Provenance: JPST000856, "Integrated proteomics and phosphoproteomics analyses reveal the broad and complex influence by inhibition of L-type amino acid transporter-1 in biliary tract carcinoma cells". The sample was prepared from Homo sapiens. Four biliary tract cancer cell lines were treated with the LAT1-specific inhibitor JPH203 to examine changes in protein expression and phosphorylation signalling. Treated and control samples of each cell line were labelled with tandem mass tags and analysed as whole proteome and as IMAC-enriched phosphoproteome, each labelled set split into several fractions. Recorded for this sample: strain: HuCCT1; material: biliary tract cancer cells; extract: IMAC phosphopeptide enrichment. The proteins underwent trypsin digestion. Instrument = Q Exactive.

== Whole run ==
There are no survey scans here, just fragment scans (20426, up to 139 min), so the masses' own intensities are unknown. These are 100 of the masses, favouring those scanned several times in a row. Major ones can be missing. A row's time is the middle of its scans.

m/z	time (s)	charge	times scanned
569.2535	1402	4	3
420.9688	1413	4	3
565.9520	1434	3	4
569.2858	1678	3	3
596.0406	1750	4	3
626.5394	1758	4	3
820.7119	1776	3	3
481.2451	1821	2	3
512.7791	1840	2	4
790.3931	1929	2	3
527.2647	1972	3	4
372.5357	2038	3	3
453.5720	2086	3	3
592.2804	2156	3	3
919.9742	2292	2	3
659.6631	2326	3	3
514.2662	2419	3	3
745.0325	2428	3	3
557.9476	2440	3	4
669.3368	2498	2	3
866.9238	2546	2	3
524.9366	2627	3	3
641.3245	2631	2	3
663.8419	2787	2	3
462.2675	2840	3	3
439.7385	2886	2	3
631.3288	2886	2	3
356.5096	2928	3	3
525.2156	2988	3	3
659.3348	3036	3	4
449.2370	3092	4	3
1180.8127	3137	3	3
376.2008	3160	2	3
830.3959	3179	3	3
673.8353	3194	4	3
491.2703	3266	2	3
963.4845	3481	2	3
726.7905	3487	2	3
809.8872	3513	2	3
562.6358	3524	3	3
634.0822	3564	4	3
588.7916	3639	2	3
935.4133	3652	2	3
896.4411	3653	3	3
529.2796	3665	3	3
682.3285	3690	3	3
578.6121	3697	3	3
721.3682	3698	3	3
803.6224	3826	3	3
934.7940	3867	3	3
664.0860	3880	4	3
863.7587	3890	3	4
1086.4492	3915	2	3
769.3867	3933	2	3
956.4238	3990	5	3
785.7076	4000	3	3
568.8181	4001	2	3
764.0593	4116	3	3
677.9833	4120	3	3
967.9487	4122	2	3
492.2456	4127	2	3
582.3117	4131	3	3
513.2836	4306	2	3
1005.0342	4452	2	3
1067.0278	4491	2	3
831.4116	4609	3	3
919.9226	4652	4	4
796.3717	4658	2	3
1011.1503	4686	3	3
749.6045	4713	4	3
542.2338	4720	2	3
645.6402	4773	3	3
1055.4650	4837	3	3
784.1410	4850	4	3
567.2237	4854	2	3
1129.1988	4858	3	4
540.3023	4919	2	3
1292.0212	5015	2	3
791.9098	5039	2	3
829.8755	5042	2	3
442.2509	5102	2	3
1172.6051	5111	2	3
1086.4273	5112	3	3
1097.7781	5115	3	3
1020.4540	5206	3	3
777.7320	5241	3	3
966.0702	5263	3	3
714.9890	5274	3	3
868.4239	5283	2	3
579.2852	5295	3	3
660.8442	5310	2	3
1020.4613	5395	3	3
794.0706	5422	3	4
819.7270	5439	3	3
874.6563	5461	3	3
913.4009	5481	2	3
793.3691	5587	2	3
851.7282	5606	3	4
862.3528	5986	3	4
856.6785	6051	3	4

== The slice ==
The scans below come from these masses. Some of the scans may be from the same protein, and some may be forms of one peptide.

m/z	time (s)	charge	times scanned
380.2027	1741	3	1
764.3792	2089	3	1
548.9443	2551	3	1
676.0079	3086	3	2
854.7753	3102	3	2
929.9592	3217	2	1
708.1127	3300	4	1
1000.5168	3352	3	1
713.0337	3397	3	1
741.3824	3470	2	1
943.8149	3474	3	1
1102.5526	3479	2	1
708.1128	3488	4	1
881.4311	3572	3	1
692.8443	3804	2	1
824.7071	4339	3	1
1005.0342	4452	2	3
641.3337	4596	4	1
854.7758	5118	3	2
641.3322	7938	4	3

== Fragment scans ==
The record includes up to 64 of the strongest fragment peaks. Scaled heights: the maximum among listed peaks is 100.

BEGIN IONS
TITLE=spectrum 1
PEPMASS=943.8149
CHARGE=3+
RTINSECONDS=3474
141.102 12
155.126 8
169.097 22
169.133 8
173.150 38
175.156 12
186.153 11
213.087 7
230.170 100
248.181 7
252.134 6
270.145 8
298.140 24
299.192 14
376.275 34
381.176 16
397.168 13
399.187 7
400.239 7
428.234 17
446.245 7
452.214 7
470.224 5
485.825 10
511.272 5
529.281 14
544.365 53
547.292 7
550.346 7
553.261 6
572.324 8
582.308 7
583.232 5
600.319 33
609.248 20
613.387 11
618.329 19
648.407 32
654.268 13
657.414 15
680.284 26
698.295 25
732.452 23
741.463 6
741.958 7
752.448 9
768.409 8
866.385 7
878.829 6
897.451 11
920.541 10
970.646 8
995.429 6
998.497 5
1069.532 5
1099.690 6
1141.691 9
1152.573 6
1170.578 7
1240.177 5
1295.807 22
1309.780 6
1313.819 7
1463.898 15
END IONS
Proposed peptide: [+229.1629]-S[+79.9663]ETAPAETATPAPVEK[+229.1629]S[+79.9663]PAK[+229.1629] (confidence 99%)
From: Histone H1.5 (H1-5, P16401)
Matched peaks:
376.275	y1 +K[+229.1629]
544.365	y3 +PA
397.168	b1 +[+229.1629]-S[+79.9663]
698.295	b4 +ETA
866.385	b6 +PA
995.429	b7 +E
613.387	y4-98
970.646	y5-98
485.825	y5-98^2+
1099.690	y6-98
550.346	y6-98^2+
1295.807	y8-98
648.407	y8-98^2+
1463.898	y10-98
732.452	y10-98^2+
428.234	b2-98
529.281	b3-98
609.248	b3-18
600.319	b4-98
680.284	b4-18
768.409	b6-98
897.451	b7-98
998.497	b8-98
1069.532	b9-98
1170.578	b10-98
141.102	internal-AP-28
169.097	internal-AP
252.134	internal-TAP-18
270.145	internal-TAP
298.140	internal-PAE
399.187	internal-ETAP
470.224	internal-PAETA
230.170	intact tag

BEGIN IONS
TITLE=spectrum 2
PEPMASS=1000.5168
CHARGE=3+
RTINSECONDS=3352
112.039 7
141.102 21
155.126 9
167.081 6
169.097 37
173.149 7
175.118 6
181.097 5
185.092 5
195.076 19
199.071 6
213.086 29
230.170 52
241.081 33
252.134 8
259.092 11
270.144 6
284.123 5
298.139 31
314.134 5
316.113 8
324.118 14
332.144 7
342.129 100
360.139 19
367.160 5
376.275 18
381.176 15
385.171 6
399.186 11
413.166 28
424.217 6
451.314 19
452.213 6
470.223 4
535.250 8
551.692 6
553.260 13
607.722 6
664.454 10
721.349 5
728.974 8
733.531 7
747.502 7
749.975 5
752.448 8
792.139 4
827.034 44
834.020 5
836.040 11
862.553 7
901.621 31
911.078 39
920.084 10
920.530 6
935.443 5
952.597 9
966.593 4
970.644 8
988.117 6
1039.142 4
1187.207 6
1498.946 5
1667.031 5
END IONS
Proposed peptide: [+42.0106]-SETAPAETAT[+79.9663]PAPVEK[+229.1629]S[+79.9663]PAK[+229.1629]K[+229.1629] (confidence 80%); [+42.0106]-SETAPAET[+79.9663]ATPAPVEK[+229.1629]S[+79.9663]PAK[+229.1629]K[+229.1629] (confidence 20%)
Localization is not certain.
From: Histone H1.5 (H1-5, P16401)
Matched peaks, assuming the first:
376.275	y1 +K[+229.1629]
733.531	y2 +K[+229.1629]
901.621	y4 +PA
451.314	y4^2+
259.092	b2 +[+42.0106]-SE
360.139	b3 +T
970.644	y5-98
664.454	y6-98^2+
728.974	y7-98^2+
827.034	y9-98^2+
862.553	y10-98^2+
911.078	y11-98^2+
241.081	b2-18
342.129	b3-18
413.166	b4-18
332.144	a3
141.102	internal-AP-28
169.097	internal-AP
252.134	internal-TAP-18
270.144	internal-TAP
298.139	internal-PAE
399.186	internal-ETAP
470.223	internal-PAETA
230.170	intact tag

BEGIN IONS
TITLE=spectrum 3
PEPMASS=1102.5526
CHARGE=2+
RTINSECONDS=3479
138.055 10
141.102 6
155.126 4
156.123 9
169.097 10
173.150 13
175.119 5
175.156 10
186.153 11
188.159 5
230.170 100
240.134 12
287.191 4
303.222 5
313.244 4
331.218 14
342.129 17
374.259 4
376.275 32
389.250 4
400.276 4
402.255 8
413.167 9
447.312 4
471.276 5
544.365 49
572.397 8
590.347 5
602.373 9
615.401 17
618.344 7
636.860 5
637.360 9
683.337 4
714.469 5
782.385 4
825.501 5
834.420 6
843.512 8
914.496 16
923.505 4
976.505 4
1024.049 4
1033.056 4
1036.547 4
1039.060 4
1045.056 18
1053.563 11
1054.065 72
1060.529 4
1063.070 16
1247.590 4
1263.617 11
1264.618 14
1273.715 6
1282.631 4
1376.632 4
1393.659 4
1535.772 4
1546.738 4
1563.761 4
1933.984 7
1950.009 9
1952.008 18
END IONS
Proposed peptide: [+229.1629]-TAS[+79.9663]FSESRADEVAPAK[+229.1629] (confidence 90%); [+229.1629]-TASFS[+79.9663]ESRADEVAPAK[+229.1629] (confidence 5%)
Localization is not certain.
From: ATP-citrate synthase (ACLY, P53396)
Matched peaks, assuming the first:
376.275	y1 +K[+229.1629]
447.312	y2 +A
544.365	y3 +P
615.401	y4 +A
714.469	y5 +V
843.512	y6 +E
636.860	y10^2+
331.218	b1 +[+229.1629]-T
402.255	b2 +A
825.501	y6-18
471.276	b3-98
618.344	b4-98
834.420	b6-98
1263.617	b10-98
303.222	a1
374.259	a2
1053.563	precursor-98^2+
240.134	internal-APA
230.170	intact tag
1264.618	b10-98 isotope

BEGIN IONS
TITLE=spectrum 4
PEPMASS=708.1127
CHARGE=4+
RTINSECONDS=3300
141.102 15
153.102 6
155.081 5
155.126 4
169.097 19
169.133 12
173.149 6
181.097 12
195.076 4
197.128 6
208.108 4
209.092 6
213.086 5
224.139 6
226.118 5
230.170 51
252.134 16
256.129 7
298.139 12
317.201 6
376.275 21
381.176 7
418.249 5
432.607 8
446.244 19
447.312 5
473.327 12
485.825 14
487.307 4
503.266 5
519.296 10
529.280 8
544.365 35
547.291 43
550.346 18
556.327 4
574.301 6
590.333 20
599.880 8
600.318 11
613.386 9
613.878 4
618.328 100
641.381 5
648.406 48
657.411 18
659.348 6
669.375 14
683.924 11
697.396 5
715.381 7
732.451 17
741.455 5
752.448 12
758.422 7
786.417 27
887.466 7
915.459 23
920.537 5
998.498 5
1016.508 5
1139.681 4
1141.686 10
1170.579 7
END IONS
Proposed peptide: [+229.1629]-SETAPAETAT[+79.9663]PAPVEK[+229.1629]S[+79.9663]PAK[+229.1629] (confidence 98%)
From: Histone H1.5 (H1-5, P16401)
Matched peaks:
376.275	y1 +K[+229.1629]
447.312	y2 +A
544.365	y3 +P
697.396	y8^2+
317.201	b1 +[+229.1629]-S
446.244	b2 +E
547.291	b3 +T
618.328	b4 +A
715.381	b5 +P
786.417	b6 +A
915.459	b7 +E
1016.508	b8 +T
613.386	y4-98
485.825	y5-98^2+
550.346	y6-98^2+
590.333	y6-18^2+
599.880	y7-98^2+
648.406	y8-98^2+
683.924	y9-98^2+
732.451	y10-98^2+
529.280	b3-18
600.318	b4-18
998.498	b8-18
1170.579	b10-98
418.249	a2
519.296	a3
758.422	a6
887.466	a7
141.102	internal-AP-28
169.097	internal-AP
169.133	internal-PV-28
197.128	internal-PV
298.139	internal-PAE
487.307	internal-EK[+229.1629]
230.170	intact tag

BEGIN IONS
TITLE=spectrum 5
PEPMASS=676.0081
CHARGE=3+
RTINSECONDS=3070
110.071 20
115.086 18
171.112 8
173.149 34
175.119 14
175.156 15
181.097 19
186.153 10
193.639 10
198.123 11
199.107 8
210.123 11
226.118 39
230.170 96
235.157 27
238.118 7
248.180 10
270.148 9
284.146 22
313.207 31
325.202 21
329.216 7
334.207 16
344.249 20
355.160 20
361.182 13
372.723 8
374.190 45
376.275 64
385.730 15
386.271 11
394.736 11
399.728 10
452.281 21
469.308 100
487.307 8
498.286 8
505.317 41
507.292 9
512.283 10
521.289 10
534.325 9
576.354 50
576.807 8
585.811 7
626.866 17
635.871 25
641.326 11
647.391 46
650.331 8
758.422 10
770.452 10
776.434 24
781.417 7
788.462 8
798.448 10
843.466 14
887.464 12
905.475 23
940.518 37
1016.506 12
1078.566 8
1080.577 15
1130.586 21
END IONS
Proposed peptide: [+229.1629]-RT[+79.9663]PTMPQEEAAEK[+229.1629] (confidence 98%)
From: a variant or close relative of Cyclin-dependent kinase 12 (CDK12, Q9NYV4)
Matched peaks:
376.275	y1 +K[+229.1629]
505.317	y2 +E
576.354	y3 +A
647.391	y4 +A
776.434	y5 +E
905.475	y6 +E
1130.586	y8 +PQ
386.271	b1 +[+229.1629]-R
193.639	b1^2+
284.146	b2^2+ +T[+79.9663]
487.307	y2-18
758.422	y5-18
887.464	y6-18
1016.506	y7-17
469.308	b2-98
235.157	b2-98^2+
334.207	b4-98^2+
374.190	b4-18^2+
798.448	b5-98
399.728	b5-98^2+
512.283	b7-98^2+
576.807	b8-98^2+
641.326	b9-98^2+
171.112	internal-PT-28
181.097	internal-PT-18
198.123	internal-PQ-28
199.107	internal-PT
226.118	internal-PQ
355.160	internal-PQE
230.170	intact tag

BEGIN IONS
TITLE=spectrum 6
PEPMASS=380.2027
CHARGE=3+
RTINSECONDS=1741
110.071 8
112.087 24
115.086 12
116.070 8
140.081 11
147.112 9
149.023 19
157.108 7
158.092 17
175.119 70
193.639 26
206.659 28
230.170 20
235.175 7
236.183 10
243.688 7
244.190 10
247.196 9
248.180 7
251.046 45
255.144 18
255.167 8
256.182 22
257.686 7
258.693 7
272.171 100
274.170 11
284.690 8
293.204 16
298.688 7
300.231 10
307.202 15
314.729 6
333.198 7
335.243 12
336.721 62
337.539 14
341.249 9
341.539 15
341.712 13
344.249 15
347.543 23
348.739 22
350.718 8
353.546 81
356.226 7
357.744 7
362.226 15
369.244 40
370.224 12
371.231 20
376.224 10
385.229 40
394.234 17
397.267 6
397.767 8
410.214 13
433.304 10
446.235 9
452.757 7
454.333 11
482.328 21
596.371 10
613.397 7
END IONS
Proposed peptide: [+229.1629]-RLNSS[+79.9663]PR (confidence 95%)
From: Ribosomal protein S6 kinase beta-2 (RPS6KB2, Q9UBS0)
Matched peaks:
175.119	y1 +R
272.171	y2 +P
193.639	b1^2+ +[+229.1629]-R
613.397	b3 +LN
307.202	b3^2+
350.718	b4^2+ +S
157.108	y1-18
158.092	y1-17
255.144	y2-17
482.328	b2-17
596.371	b3-17
298.688	b3-17^2+
341.712	b4-18^2+
385.229	b5-98^2+
347.543	precursor-98^3+
112.087	imm R-17
230.170	intact tag

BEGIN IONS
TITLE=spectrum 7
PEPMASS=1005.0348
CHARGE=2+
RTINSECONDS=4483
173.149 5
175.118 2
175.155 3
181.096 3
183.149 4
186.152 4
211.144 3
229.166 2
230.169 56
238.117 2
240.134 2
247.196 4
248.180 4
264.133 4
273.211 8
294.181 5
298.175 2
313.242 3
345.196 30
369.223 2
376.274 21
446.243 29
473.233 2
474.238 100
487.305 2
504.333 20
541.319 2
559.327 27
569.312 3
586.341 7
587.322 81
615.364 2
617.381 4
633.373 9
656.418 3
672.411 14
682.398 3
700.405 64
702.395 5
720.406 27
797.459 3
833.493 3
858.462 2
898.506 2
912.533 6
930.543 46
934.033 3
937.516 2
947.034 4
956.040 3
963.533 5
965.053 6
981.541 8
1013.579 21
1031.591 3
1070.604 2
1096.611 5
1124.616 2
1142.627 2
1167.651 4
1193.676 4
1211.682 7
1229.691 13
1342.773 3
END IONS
Proposed peptide: [+229.1629]-DEILPTT[+79.9663]PISEQK[+229.1629] (confidence 95%)
From: Small ribosomal subunit protein uS3 (RPS3, P23396)
Matched peaks:
376.274	y1 +K[+229.1629]
504.333	y2 +Q
633.373	y3 +E
720.406	y4 +S
833.493	y5 +I
930.543	y6 +P
345.196	b1 +[+229.1629]-D
474.238	b2 +E
587.322	b3 +I
700.405	b4 +L
797.459	b5 +P
898.506	b6 +T
487.305	y2-17
615.364	y3-18
702.395	y4-18
912.533	y6-18
1013.579	y7-98
1211.682	y9-98
569.312	b3-18
682.398	b4-18
981.541	b7-98
446.243	a2
559.327	a3
672.411	a4
956.040	precursor-98^2+
183.149	internal-LP-28
211.144	internal-LP
298.175	internal-PIS
230.169	intact tag

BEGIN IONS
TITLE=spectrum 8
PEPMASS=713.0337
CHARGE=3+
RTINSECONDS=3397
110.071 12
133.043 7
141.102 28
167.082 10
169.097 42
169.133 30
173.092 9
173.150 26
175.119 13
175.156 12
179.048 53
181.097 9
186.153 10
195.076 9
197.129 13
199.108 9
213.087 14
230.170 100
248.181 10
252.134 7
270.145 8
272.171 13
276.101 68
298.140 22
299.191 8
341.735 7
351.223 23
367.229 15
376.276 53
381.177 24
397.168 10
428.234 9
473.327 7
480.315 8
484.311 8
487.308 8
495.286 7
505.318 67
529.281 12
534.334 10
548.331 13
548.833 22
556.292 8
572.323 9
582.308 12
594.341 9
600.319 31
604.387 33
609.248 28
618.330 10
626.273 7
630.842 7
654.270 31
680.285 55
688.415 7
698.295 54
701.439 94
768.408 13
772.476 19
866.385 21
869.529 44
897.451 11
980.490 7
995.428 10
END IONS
Compared with scan 1, the neutral mass is about 692.34 Da lighter. The peaks in common include that scan's b1, b4, b6, b7 and y1.
Proposed peptide: [+229.1629]-S[+79.9663]ETAPAETATPAPVEK[+229.1629] (confidence 99%)
From: Histone H1.5 (H1-5, P16401)
Matched peaks:
376.276	y1 +K[+229.1629]
505.318	y2 +E
604.387	y3 +V
701.439	y4 +P
351.223	y4^2+
772.476	y5 +A
869.529	y6 +P
397.168	b1 +[+229.1629]-S[+79.9663]
698.295	b4 +ETA
866.385	b6 +PA
995.428	b7 +E
487.308	y2-18
428.234	b2-98
529.281	b3-98
609.248	b3-18
600.319	b4-98
680.285	b4-18
768.408	b6-98
897.451	b7-98
141.102	internal-AP-28
169.097	internal-AP
169.133	internal-PV-28
173.092	internal-TA
181.097	internal-TP-18
197.129	internal-PV
199.108	internal-TP
252.134	internal-TAP-18
270.145	internal-TAP
298.140	internal-PAE
230.170	intact tag

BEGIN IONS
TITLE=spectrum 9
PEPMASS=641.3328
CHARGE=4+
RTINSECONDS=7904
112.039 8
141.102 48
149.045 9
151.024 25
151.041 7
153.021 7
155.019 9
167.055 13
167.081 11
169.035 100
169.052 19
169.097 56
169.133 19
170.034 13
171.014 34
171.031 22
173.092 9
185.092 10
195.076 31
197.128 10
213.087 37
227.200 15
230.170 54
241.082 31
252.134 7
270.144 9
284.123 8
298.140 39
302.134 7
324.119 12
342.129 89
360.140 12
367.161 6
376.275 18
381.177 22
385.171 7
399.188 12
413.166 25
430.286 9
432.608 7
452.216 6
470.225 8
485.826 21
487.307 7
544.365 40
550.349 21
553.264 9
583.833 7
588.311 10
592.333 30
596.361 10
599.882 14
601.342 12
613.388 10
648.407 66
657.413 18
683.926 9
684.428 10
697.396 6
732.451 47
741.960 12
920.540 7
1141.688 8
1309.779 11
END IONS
Compared with scan 4, this peptide measures about 267.12 Da lighter. Shared peaks include that scan's y1, y3 and y8^2+.
Proposed peptide: [+42.0106]-SETAPAETATPAPVEK[+229.1629]S[+79.9663]PAK[+229.1629] (confidence 99%)
From: Histone H1.5 (H1-5, P16401)
Matched peaks:
376.275	y1 +K[+229.1629]
544.365	y3 +PA
697.396	y8^2+
360.140	b3 +[+42.0106]-SET
430.286	y2-17
613.388	y4-98
485.826	y5-98^2+
550.349	y6-98^2+
599.882	y7-98^2+
648.407	y8-98^2+
683.926	y9-98^2+
732.451	y10-98^2+
241.082	b2-18
342.129	b3-18
413.166	b4-18
252.134	internal-TAP-18
270.144	internal-TAP
284.123	internal-ETA-18
298.140	internal-PAE
302.134	internal-ETA
399.188	internal-ETAP
470.225	internal-PAETA
230.170	intact tag
684.428	y9-98^2+ isotope

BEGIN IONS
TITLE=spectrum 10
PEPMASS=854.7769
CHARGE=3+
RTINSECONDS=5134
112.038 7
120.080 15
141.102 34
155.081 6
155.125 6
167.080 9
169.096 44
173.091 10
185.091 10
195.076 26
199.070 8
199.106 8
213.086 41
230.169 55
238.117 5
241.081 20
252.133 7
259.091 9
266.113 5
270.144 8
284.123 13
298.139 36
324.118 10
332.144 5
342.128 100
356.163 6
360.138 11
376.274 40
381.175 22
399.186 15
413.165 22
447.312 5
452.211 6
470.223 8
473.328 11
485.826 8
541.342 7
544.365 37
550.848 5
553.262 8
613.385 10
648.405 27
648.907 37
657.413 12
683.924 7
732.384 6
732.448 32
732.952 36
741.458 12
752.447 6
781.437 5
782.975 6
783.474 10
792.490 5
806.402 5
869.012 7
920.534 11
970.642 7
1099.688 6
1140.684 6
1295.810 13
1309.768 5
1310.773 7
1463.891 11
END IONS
The same neutral mass as scan 9, in a different charge state, but 46 min earlier. The peaks in common include scan 9's b3, y1 and y3.
Proposed peptide: [+42.0106]-SETAPAETATPAPVEK[+229.1629]S[+79.9663]PAK[+229.1629] (confidence 99%)
From: Histone H1.5 (H1-5, P16401)
Matched peaks:
376.274	y1 +K[+229.1629]
447.312	y2 +A
544.365	y3 +P
781.437	y10^2+
259.091	b2 +[+42.0106]-SE
360.138	b3 +T
613.385	y4-98
970.642	y5-98
485.826	y5-98^2+
1099.688	y6-98
1295.810	y8-98
648.405	y8-98^2+
683.924	y9-98^2+
1463.891	y10-98
732.448	y10-98^2+
782.975	y11-98^2+
869.012	y13-98^2+
241.081	b2-18
342.128	b3-18
413.165	b4-18
332.144	a3
252.133	internal-TAP-18
270.144	internal-TAP
298.139	internal-PAE
399.186	internal-ETAP
470.223	internal-PAETA
230.169	intact tag
648.907	y8-98^2+ isotope
732.952	y10-98^2+ isotope
783.474	y11-98^2+ isotope

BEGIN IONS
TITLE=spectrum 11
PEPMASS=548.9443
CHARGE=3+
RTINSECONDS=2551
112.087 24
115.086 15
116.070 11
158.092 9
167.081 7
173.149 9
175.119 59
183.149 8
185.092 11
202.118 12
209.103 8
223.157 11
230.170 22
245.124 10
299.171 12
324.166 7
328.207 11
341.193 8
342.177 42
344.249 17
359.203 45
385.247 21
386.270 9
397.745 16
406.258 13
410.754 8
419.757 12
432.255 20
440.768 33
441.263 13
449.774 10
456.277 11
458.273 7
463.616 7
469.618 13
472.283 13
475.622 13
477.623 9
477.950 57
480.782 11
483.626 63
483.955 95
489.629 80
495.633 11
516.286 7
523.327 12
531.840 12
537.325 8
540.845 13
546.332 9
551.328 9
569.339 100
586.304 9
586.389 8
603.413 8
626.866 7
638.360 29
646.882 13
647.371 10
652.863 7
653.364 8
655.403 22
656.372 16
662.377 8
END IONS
Proposed peptide: [+229.1629]-RSLS[+79.9663]RS[+79.9663]PLPSR (confidence 90%); [+229.1629]-RS[+79.9663]LSRS[+79.9663]PLPSR (confidence 5%)
Localization is not certain.
From: Cyclin-dependent kinase 12 (CDK12, Q9NYV4)
Matched peaks, assuming the first:
175.119	y1 +R
359.203	y3 +PS
472.283	y4 +L
569.339	y5 +P
386.270	b1 +[+229.1629]-R
586.389	b3 +SL
158.092	y1-17
245.124	y2-17
341.193	y3-18
342.177	y3-17
551.328	y5-18
638.360	y6-98
456.277	b2-17
655.403	b4-98
328.207	b4-98^2+
406.258	b5-98^2+
516.286	precursor-98^3+
112.087	imm R-17
230.170	intact tag

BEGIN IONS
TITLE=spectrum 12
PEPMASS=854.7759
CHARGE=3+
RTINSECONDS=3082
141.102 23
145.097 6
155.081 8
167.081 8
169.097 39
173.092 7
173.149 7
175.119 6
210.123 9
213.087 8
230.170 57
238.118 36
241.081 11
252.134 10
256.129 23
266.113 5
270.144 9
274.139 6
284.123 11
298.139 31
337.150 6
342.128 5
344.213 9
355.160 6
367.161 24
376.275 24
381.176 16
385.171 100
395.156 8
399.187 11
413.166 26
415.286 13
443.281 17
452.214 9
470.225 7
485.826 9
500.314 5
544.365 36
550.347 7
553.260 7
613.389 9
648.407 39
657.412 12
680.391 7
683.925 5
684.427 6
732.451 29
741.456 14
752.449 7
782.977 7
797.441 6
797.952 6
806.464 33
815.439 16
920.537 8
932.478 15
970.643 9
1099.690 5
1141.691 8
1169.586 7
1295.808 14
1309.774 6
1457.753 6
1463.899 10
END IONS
Proposed peptide: [+42.0106]-SETAPAETATPAPVEK[+229.1629]S[+79.9663]PAK[+229.1629] (confidence 90%)
From: Histone H1.5 (H1-5, P16401)
Matched peaks:
376.275	y1 +K[+229.1629]
544.365	y3 +PA
613.389	y4-98
970.643	y5-98
485.826	y5-98^2+
1099.690	y6-98
550.347	y6-98^2+
1295.808	y8-98
648.407	y8-98^2+
683.925	y9-98^2+
1463.899	y10-98
732.451	y10-98^2+
782.977	y11-98^2+
241.081	b2-18
342.128	b3-18
413.166	b4-18
252.134	internal-TAP-18
256.129	internal-TAT-18
270.144	internal-TAP
274.139	internal-TAT
298.139	internal-PAE
399.187	internal-ETAP
470.225	internal-PAETA
230.170	intact tag
684.427	y9-98^2+ isotope

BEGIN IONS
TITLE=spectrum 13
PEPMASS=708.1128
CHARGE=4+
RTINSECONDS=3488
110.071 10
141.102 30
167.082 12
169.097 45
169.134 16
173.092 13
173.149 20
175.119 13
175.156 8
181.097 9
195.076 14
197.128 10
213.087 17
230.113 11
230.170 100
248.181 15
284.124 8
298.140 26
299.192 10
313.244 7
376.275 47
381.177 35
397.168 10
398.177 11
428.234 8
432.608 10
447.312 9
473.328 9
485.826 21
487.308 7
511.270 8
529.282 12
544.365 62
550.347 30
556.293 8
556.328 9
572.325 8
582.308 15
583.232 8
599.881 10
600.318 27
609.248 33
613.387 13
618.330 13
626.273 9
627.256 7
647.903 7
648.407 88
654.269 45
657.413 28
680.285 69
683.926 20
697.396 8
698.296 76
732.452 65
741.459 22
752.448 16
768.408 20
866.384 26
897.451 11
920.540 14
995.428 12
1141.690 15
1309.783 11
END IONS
The same precursor as scan 4, but 3 min later. A modification may sit on another residue here, which would move the fragments between the two sites. Shared peaks include that scan's y1, y2, y3 and y8^2+.
Proposed peptide: [+229.1629]-S[+79.9663]ETAPAETATPAPVEK[+229.1629]S[+79.9663]PAK[+229.1629] (confidence 99%)
From: Histone H1.5 (H1-5, P16401)
Matched peaks:
376.275	y1 +K[+229.1629]
447.312	y2 +A
544.365	y3 +P
697.396	y8^2+
397.168	b1 +[+229.1629]-S[+79.9663]
627.256	b3 +ET
698.296	b4 +A
866.384	b6 +PA
995.428	b7 +E
613.387	y4-98
485.826	y5-98^2+
550.347	y6-98^2+
599.881	y7-98^2+
648.407	y8-98^2+
683.926	y9-98^2+
732.452	y10-98^2+
428.234	b2-98
529.282	b3-98
609.248	b3-18
600.318	b4-98
680.285	b4-18
768.408	b6-98
897.451	b7-98
141.102	internal-AP-28
169.097	internal-AP
169.134	internal-PV-28
173.092	internal-TA
197.128	internal-PV
298.140	internal-PAE
487.308	internal-EK[+229.1629]
230.170	intact tag

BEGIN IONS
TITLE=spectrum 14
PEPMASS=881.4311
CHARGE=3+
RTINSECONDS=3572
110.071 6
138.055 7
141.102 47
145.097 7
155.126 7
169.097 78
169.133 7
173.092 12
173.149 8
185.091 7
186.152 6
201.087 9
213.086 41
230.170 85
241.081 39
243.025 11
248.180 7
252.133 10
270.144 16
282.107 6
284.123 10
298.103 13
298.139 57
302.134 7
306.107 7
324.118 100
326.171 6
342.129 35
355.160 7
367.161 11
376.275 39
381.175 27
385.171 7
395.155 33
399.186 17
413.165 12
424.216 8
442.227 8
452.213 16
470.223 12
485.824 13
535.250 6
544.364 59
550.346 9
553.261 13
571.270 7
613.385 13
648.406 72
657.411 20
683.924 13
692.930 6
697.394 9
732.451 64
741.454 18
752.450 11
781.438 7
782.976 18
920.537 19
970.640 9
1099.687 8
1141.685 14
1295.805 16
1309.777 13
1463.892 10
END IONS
Proposed peptide: [+42.0106]-S[+79.9663]ETAPAETATPAPVEK[+229.1629]S[+79.9663]PAK[+229.1629] (confidence 45%); [+42.0106]-SET[+79.9663]APAETATPAPVEK[+229.1629]S[+79.9663]PAK[+229.1629] (confidence 40%); [+42.0106]-SETAPAET[+79.9663]ATPAPVEK[+229.1629]S[+79.9663]PAK[+229.1629] (confidence 10%)
Localization is not certain.
From: Histone H1.5 (H1-5, P16401)
Matched peaks, assuming the first:
376.275	y1 +K[+229.1629]
544.364	y3 +PA
697.394	y8^2+
781.438	y10^2+ +PA
613.385	y4-98
970.640	y5-98
485.824	y5-98^2+
1099.687	y6-98
550.346	y6-98^2+
1295.805	y8-98
648.406	y8-98^2+
683.924	y9-98^2+
1463.892	y10-98
732.451	y10-98^2+
782.976	y11-98^2+
241.081	b2-98
342.129	b3-98
413.165	b4-98
252.133	internal-TAP-18
270.144	internal-TAP
284.123	internal-ETA-18
298.139	internal-PAE
302.134	internal-ETA
326.171	internal-PVE
399.186	internal-ETAP
470.223	internal-PAETA
571.270	internal-PAETAT
230.170	intact tag

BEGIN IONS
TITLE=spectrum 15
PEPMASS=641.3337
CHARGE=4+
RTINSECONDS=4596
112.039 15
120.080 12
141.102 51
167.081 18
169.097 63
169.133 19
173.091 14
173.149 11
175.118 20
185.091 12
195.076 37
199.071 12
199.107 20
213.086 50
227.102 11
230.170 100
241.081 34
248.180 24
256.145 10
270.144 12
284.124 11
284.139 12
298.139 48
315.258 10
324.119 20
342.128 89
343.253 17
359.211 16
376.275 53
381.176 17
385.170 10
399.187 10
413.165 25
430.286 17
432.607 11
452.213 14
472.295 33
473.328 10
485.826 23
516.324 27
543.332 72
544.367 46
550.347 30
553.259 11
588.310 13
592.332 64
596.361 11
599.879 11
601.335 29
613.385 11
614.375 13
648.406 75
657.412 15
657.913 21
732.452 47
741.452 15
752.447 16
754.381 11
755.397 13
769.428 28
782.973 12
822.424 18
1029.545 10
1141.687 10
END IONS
Proposed peptide: [+42.0106]-SETAPAETATPAPVEK[+229.1629]S[+79.9663]PAK[+229.1629] (confidence 90%)
From: Histone H1.5 (H1-5, P16401)
Matched peaks:
376.275	y1 +K[+229.1629]
544.367	y3 +PA
430.286	y2-17
613.385	y4-98
485.826	y5-98^2+
550.347	y6-98^2+
599.879	y7-98^2+
648.406	y8-98^2+
732.452	y10-98^2+
782.973	y11-98^2+
241.081	b2-18
342.128	b3-18
413.165	b4-18
270.144	internal-TAP
298.139	internal-PAE
399.187	internal-ETAP
230.170	intact tag

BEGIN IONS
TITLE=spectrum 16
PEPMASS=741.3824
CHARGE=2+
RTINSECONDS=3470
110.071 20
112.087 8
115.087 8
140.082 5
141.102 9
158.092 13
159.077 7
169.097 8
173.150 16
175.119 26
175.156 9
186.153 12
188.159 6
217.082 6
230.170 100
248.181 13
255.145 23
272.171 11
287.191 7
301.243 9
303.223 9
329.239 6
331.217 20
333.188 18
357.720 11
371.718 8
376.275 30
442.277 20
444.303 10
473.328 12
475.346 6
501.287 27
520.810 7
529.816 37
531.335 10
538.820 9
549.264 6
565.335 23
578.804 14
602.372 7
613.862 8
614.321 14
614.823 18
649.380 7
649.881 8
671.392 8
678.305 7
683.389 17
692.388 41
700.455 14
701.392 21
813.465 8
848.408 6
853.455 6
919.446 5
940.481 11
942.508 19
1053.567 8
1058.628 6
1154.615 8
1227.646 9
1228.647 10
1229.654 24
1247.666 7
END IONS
Proposed peptide: [+229.1629]-TLSAS[+79.9663]AAEVAPR (confidence 99%)
From: Tyrosine-protein phosphatase non-receptor type 21 (PTPN21, Q16825)
Matched peaks:
175.119	y1 +R
272.171	y2 +P
442.277	y4 +VA
331.217	b1 +[+229.1629]-T
444.303	b2 +L
531.335	b3 +S
602.372	b4 +A
158.092	y1-17
255.145	y2-17
853.455	y9-98
940.481	y10-98
1053.567	y11-98
671.392	b5-98
813.465	b7-98
942.508	b8-98
303.223	a1
692.388	precursor-98^2+
112.087	imm R-17
230.170	intact tag

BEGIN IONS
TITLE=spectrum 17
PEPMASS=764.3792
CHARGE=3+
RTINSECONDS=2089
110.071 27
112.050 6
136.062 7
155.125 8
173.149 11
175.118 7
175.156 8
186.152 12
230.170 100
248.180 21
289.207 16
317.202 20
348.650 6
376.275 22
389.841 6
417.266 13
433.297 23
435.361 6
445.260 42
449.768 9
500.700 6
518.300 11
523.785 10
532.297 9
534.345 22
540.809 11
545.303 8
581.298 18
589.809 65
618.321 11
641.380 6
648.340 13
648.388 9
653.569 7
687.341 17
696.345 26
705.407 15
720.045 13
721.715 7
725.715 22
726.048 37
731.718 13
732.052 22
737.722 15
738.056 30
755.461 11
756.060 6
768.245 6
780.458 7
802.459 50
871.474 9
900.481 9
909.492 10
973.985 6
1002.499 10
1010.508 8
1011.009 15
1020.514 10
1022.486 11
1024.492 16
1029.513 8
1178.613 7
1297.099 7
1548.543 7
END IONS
Proposed peptide: [+229.1629]-SQPVREHDGSS[+79.9663]PGNTGK[+229.1629] (confidence 95%); [+229.1629]-SQPVREHDGS[+79.9663]SPGNTGK[+229.1629] (confidence 5%)
Localization is not certain.
From: Zinc finger and BTB domain-containing protein 38 (ZBTB38, Q8NAP3)
Matched peaks, assuming the first:
376.275	y1 +K[+229.1629]
433.297	y2 +G
534.345	y3 +T
648.388	y4 +N
705.407	y5 +G
802.459	y6 +P
317.202	b1 +[+229.1629]-S
445.260	b2 +Q
641.380	b4 +PV
532.297	b7^2+ +REH
1178.613	b8 +D
589.809	b8^2+
618.321	b9^2+ +G
871.474	y7-98
780.458	b5-17
909.492	b6-17
523.785	b7-17^2+
581.298	b8-17^2+
696.345	b11-98^2+
289.207	a1
417.266	a2
731.718	precursor-98^3+
110.071	imm H
230.170	intact tag
732.052	precursor-98^3+ isotope

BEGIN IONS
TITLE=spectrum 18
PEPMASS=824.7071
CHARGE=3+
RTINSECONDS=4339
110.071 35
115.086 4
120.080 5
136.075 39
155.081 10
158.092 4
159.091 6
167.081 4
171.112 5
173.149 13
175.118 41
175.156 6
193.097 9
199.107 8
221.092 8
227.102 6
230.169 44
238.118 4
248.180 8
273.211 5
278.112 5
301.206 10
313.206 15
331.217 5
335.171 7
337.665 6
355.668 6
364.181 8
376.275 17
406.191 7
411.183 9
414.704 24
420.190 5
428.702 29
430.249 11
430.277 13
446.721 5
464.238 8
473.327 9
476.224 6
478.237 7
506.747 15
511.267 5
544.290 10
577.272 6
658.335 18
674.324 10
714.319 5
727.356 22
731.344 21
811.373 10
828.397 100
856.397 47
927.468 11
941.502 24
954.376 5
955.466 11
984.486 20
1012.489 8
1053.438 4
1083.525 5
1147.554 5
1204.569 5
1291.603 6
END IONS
Proposed peptide: [+229.1629]-AENNS[+79.9663]EVGASGYGVPGPTWDR (confidence 99%)
From: ATP-dependent RNA helicase A (DHX9, Q08211)
Matched peaks:
175.118	y1 +R
476.224	y3 +WD
577.272	y4 +T
674.324	y5 +P
337.665	y5^2+
731.344	y6 +G
828.397	y7 +P
414.704	y7^2+
927.468	y8 +V
464.238	y8^2+
984.486	y9 +G
1147.554	y10 +Y
1204.569	y11 +G
1291.603	y12 +S
301.206	b1 +[+229.1629]-A
430.249	b2 +E
544.290	b3 +N
658.335	b4 +N
954.376	b6 +S[+79.9663]E
1053.438	b7 +V
158.092	y1-17
714.319	y6-17
811.373	y7-17
406.191	y7-17^2+
727.356	b5-98
856.397	b6-98
955.466	b7-98
1012.489	b8-98
1083.525	b9-98
273.211	a1
155.081	internal-PG
171.112	internal-PT-28
193.097	internal-GY-28
199.107	internal-PT
221.092	internal-GY
278.112	internal-GYG
136.075	imm Y
159.091	imm W
230.169	intact tag

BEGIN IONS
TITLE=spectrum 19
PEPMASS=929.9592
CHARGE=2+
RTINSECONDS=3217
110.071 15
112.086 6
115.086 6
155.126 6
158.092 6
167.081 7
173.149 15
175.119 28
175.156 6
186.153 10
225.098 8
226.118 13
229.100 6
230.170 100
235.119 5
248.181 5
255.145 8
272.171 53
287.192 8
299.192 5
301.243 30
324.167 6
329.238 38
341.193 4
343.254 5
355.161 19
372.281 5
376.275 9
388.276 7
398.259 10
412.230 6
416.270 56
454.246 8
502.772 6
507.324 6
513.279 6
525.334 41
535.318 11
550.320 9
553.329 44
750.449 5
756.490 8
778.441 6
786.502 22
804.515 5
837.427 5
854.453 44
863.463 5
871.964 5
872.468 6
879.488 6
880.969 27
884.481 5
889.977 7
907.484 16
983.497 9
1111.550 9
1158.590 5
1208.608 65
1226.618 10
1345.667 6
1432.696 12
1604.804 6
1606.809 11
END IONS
Proposed peptide: [+229.1629]-VSHPQEPMLTAS[+79.9663]PR (confidence 99%)
From: Carboxyl-terminal PDZ ligand of neuronal nitric oxide synthase protein (NOS1AP, O75052)
Matched peaks:
175.119	y1 +R
272.171	y2 +P
329.238	b1 +[+229.1629]-V
416.270	b2 +S
553.329	b3 +H
778.441	b5 +PQ
907.484	b6 +E
502.772	b7^2+ +P
158.092	y1-17
255.145	y2-17
341.193	y3-98
412.230	y4-98
513.279	y5-98
854.453	y8-98
983.497	y9-98
1111.550	y10-98
1208.608	y11-98
1345.667	y12-98
1432.696	y13-98
398.259	b2-18
535.318	b3-18
301.243	a1
388.276	a2
525.334	a3
750.449	a5
879.488	a6
880.969	precursor-98^2+
225.098	internal-SH
226.118	internal-PQ
229.100	internal-PM
235.119	internal-HP
355.161	internal-PQE
110.071	imm H
112.086	imm R-17
230.170	intact tag

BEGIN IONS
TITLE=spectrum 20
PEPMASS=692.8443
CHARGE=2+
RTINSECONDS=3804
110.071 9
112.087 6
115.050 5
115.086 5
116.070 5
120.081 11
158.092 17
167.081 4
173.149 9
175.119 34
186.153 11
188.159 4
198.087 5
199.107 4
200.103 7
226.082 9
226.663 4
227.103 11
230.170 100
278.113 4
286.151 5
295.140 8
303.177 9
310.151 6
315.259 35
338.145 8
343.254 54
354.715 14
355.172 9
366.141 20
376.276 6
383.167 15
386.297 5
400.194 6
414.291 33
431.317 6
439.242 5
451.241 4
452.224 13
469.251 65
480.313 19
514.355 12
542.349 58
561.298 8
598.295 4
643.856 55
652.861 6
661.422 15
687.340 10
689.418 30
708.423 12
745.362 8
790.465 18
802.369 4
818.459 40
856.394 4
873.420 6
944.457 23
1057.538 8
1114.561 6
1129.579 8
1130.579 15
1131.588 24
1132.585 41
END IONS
Proposed peptide: [+229.1629]-LAQFEPS[+79.9663]QR (confidence 99%)
From: ATP-dependent RNA helicase A (DHX9, Q08211)
Matched peaks:
175.119	y1 +R
303.177	y2 +Q
343.254	b1 +[+229.1629]-L
414.291	b2 +A
542.349	b3 +Q
689.418	b4 +F
818.459	b5 +E
158.092	y1-17
286.151	y2-17
469.251	y4-98
598.295	y5-98
745.362	y6-98
873.420	y7-98
944.457	y8-98
315.259	a1
386.297	a2
514.355	a3
661.422	a4
790.465	a5
643.856	precursor-98^2+
199.107	internal-EP-28
200.103	internal-AQ
227.103	internal-EP
112.087	imm R-17
120.081	imm F
230.170	intact tag

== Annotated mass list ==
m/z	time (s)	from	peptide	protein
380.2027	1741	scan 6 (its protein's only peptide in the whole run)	[+229.1629]-RLNSS[+79.9663]PR	RPS6KB2 (rests on one peptide)
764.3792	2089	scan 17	[+229.1629]-SQPVREHDGSS[+79.9663]PGNTGK[+229.1629] (site uncertain)	ZBTB38
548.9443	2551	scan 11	[+229.1629]-RSLS[+79.9663]RS[+79.9663]PLPSR (site uncertain)	CDK12
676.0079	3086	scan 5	[+229.1629]-RT[+79.9663]PTMPQEEAAEK[+229.1629]	a variant or close relative of CDK12
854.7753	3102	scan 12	[+42.0106]-SETAPAETATPAPVEK[+229.1629]S[+79.9663]PAK[+229.1629]	H1-5
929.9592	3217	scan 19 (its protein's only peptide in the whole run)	[+229.1629]-VSHPQEPMLTAS[+79.9663]PR	NOS1AP (rests on one peptide)
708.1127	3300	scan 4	[+229.1629]-SETAPAETAT[+79.9663]PAPVEK[+229.1629]S[+79.9663]PAK[+229.1629]	H1-5
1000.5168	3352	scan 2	[+42.0106]-SETAPAETAT[+79.9663]PAPVEK[+229.1629]S[+79.9663]PAK[+229.1629]K[+229.1629] (site uncertain)	H1-5
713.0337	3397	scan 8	[+229.1629]-S[+79.9663]ETAPAETATPAPVEK[+229.1629]	H1-5
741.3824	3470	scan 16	[+229.1629]-TLSAS[+79.9663]AAEVAPR	PTPN21
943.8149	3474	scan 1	[+229.1629]-S[+79.9663]ETAPAETATPAPVEK[+229.1629]S[+79.9663]PAK[+229.1629]	H1-5
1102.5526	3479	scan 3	[+229.1629]-TAS[+79.9663]FSESRADEVAPAK[+229.1629] (site uncertain)	ACLY
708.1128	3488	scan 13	[+229.1629]-S[+79.9663]ETAPAETATPAPVEK[+229.1629]S[+79.9663]PAK[+229.1629]	H1-5
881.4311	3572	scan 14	[+42.0106]-S[+79.9663]ETAPAETATPAPVEK[+229.1629]S[+79.9663]PAK[+229.1629] (site uncertain)	H1-5
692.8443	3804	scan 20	[+229.1629]-LAQFEPS[+79.9663]QR	DHX9
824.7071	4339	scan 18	[+229.1629]-AENNS[+79.9663]EVGASGYGVPGPTWDR	DHX9
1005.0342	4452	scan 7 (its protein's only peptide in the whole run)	[+229.1629]-DEILPTT[+79.9663]PISEQK[+229.1629]	RPS3 (rests on one peptide)
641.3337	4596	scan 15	[+42.0106]-SETAPAETATPAPVEK[+229.1629]S[+79.9663]PAK[+229.1629]	H1-5
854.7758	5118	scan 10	[+42.0106]-SETAPAETATPAPVEK[+229.1629]S[+79.9663]PAK[+229.1629]	H1-5
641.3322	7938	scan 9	[+42.0106]-SETAPAETATPAPVEK[+229.1629]S[+79.9663]PAK[+229.1629]	H1-5

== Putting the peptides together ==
- Scans 1, 2, 4, 8, 9, 10, 12, 13, 14 and 15: 3 peptides of Histone H1.5 (H1-5, P16401). These scans cover residues 2-22 of its 226 residues.
- Scans 5 and 11: 2 peptides of Cyclin-dependent kinase 12 (CDK12, Q9NYV4) or of its close relatives.
- Scans 18 and 20: 2 peptides of ATP-dependent RNA helicase A (DHX9, Q08211). These scans cover residues 121-141 and 315-323 of its 1270 residues.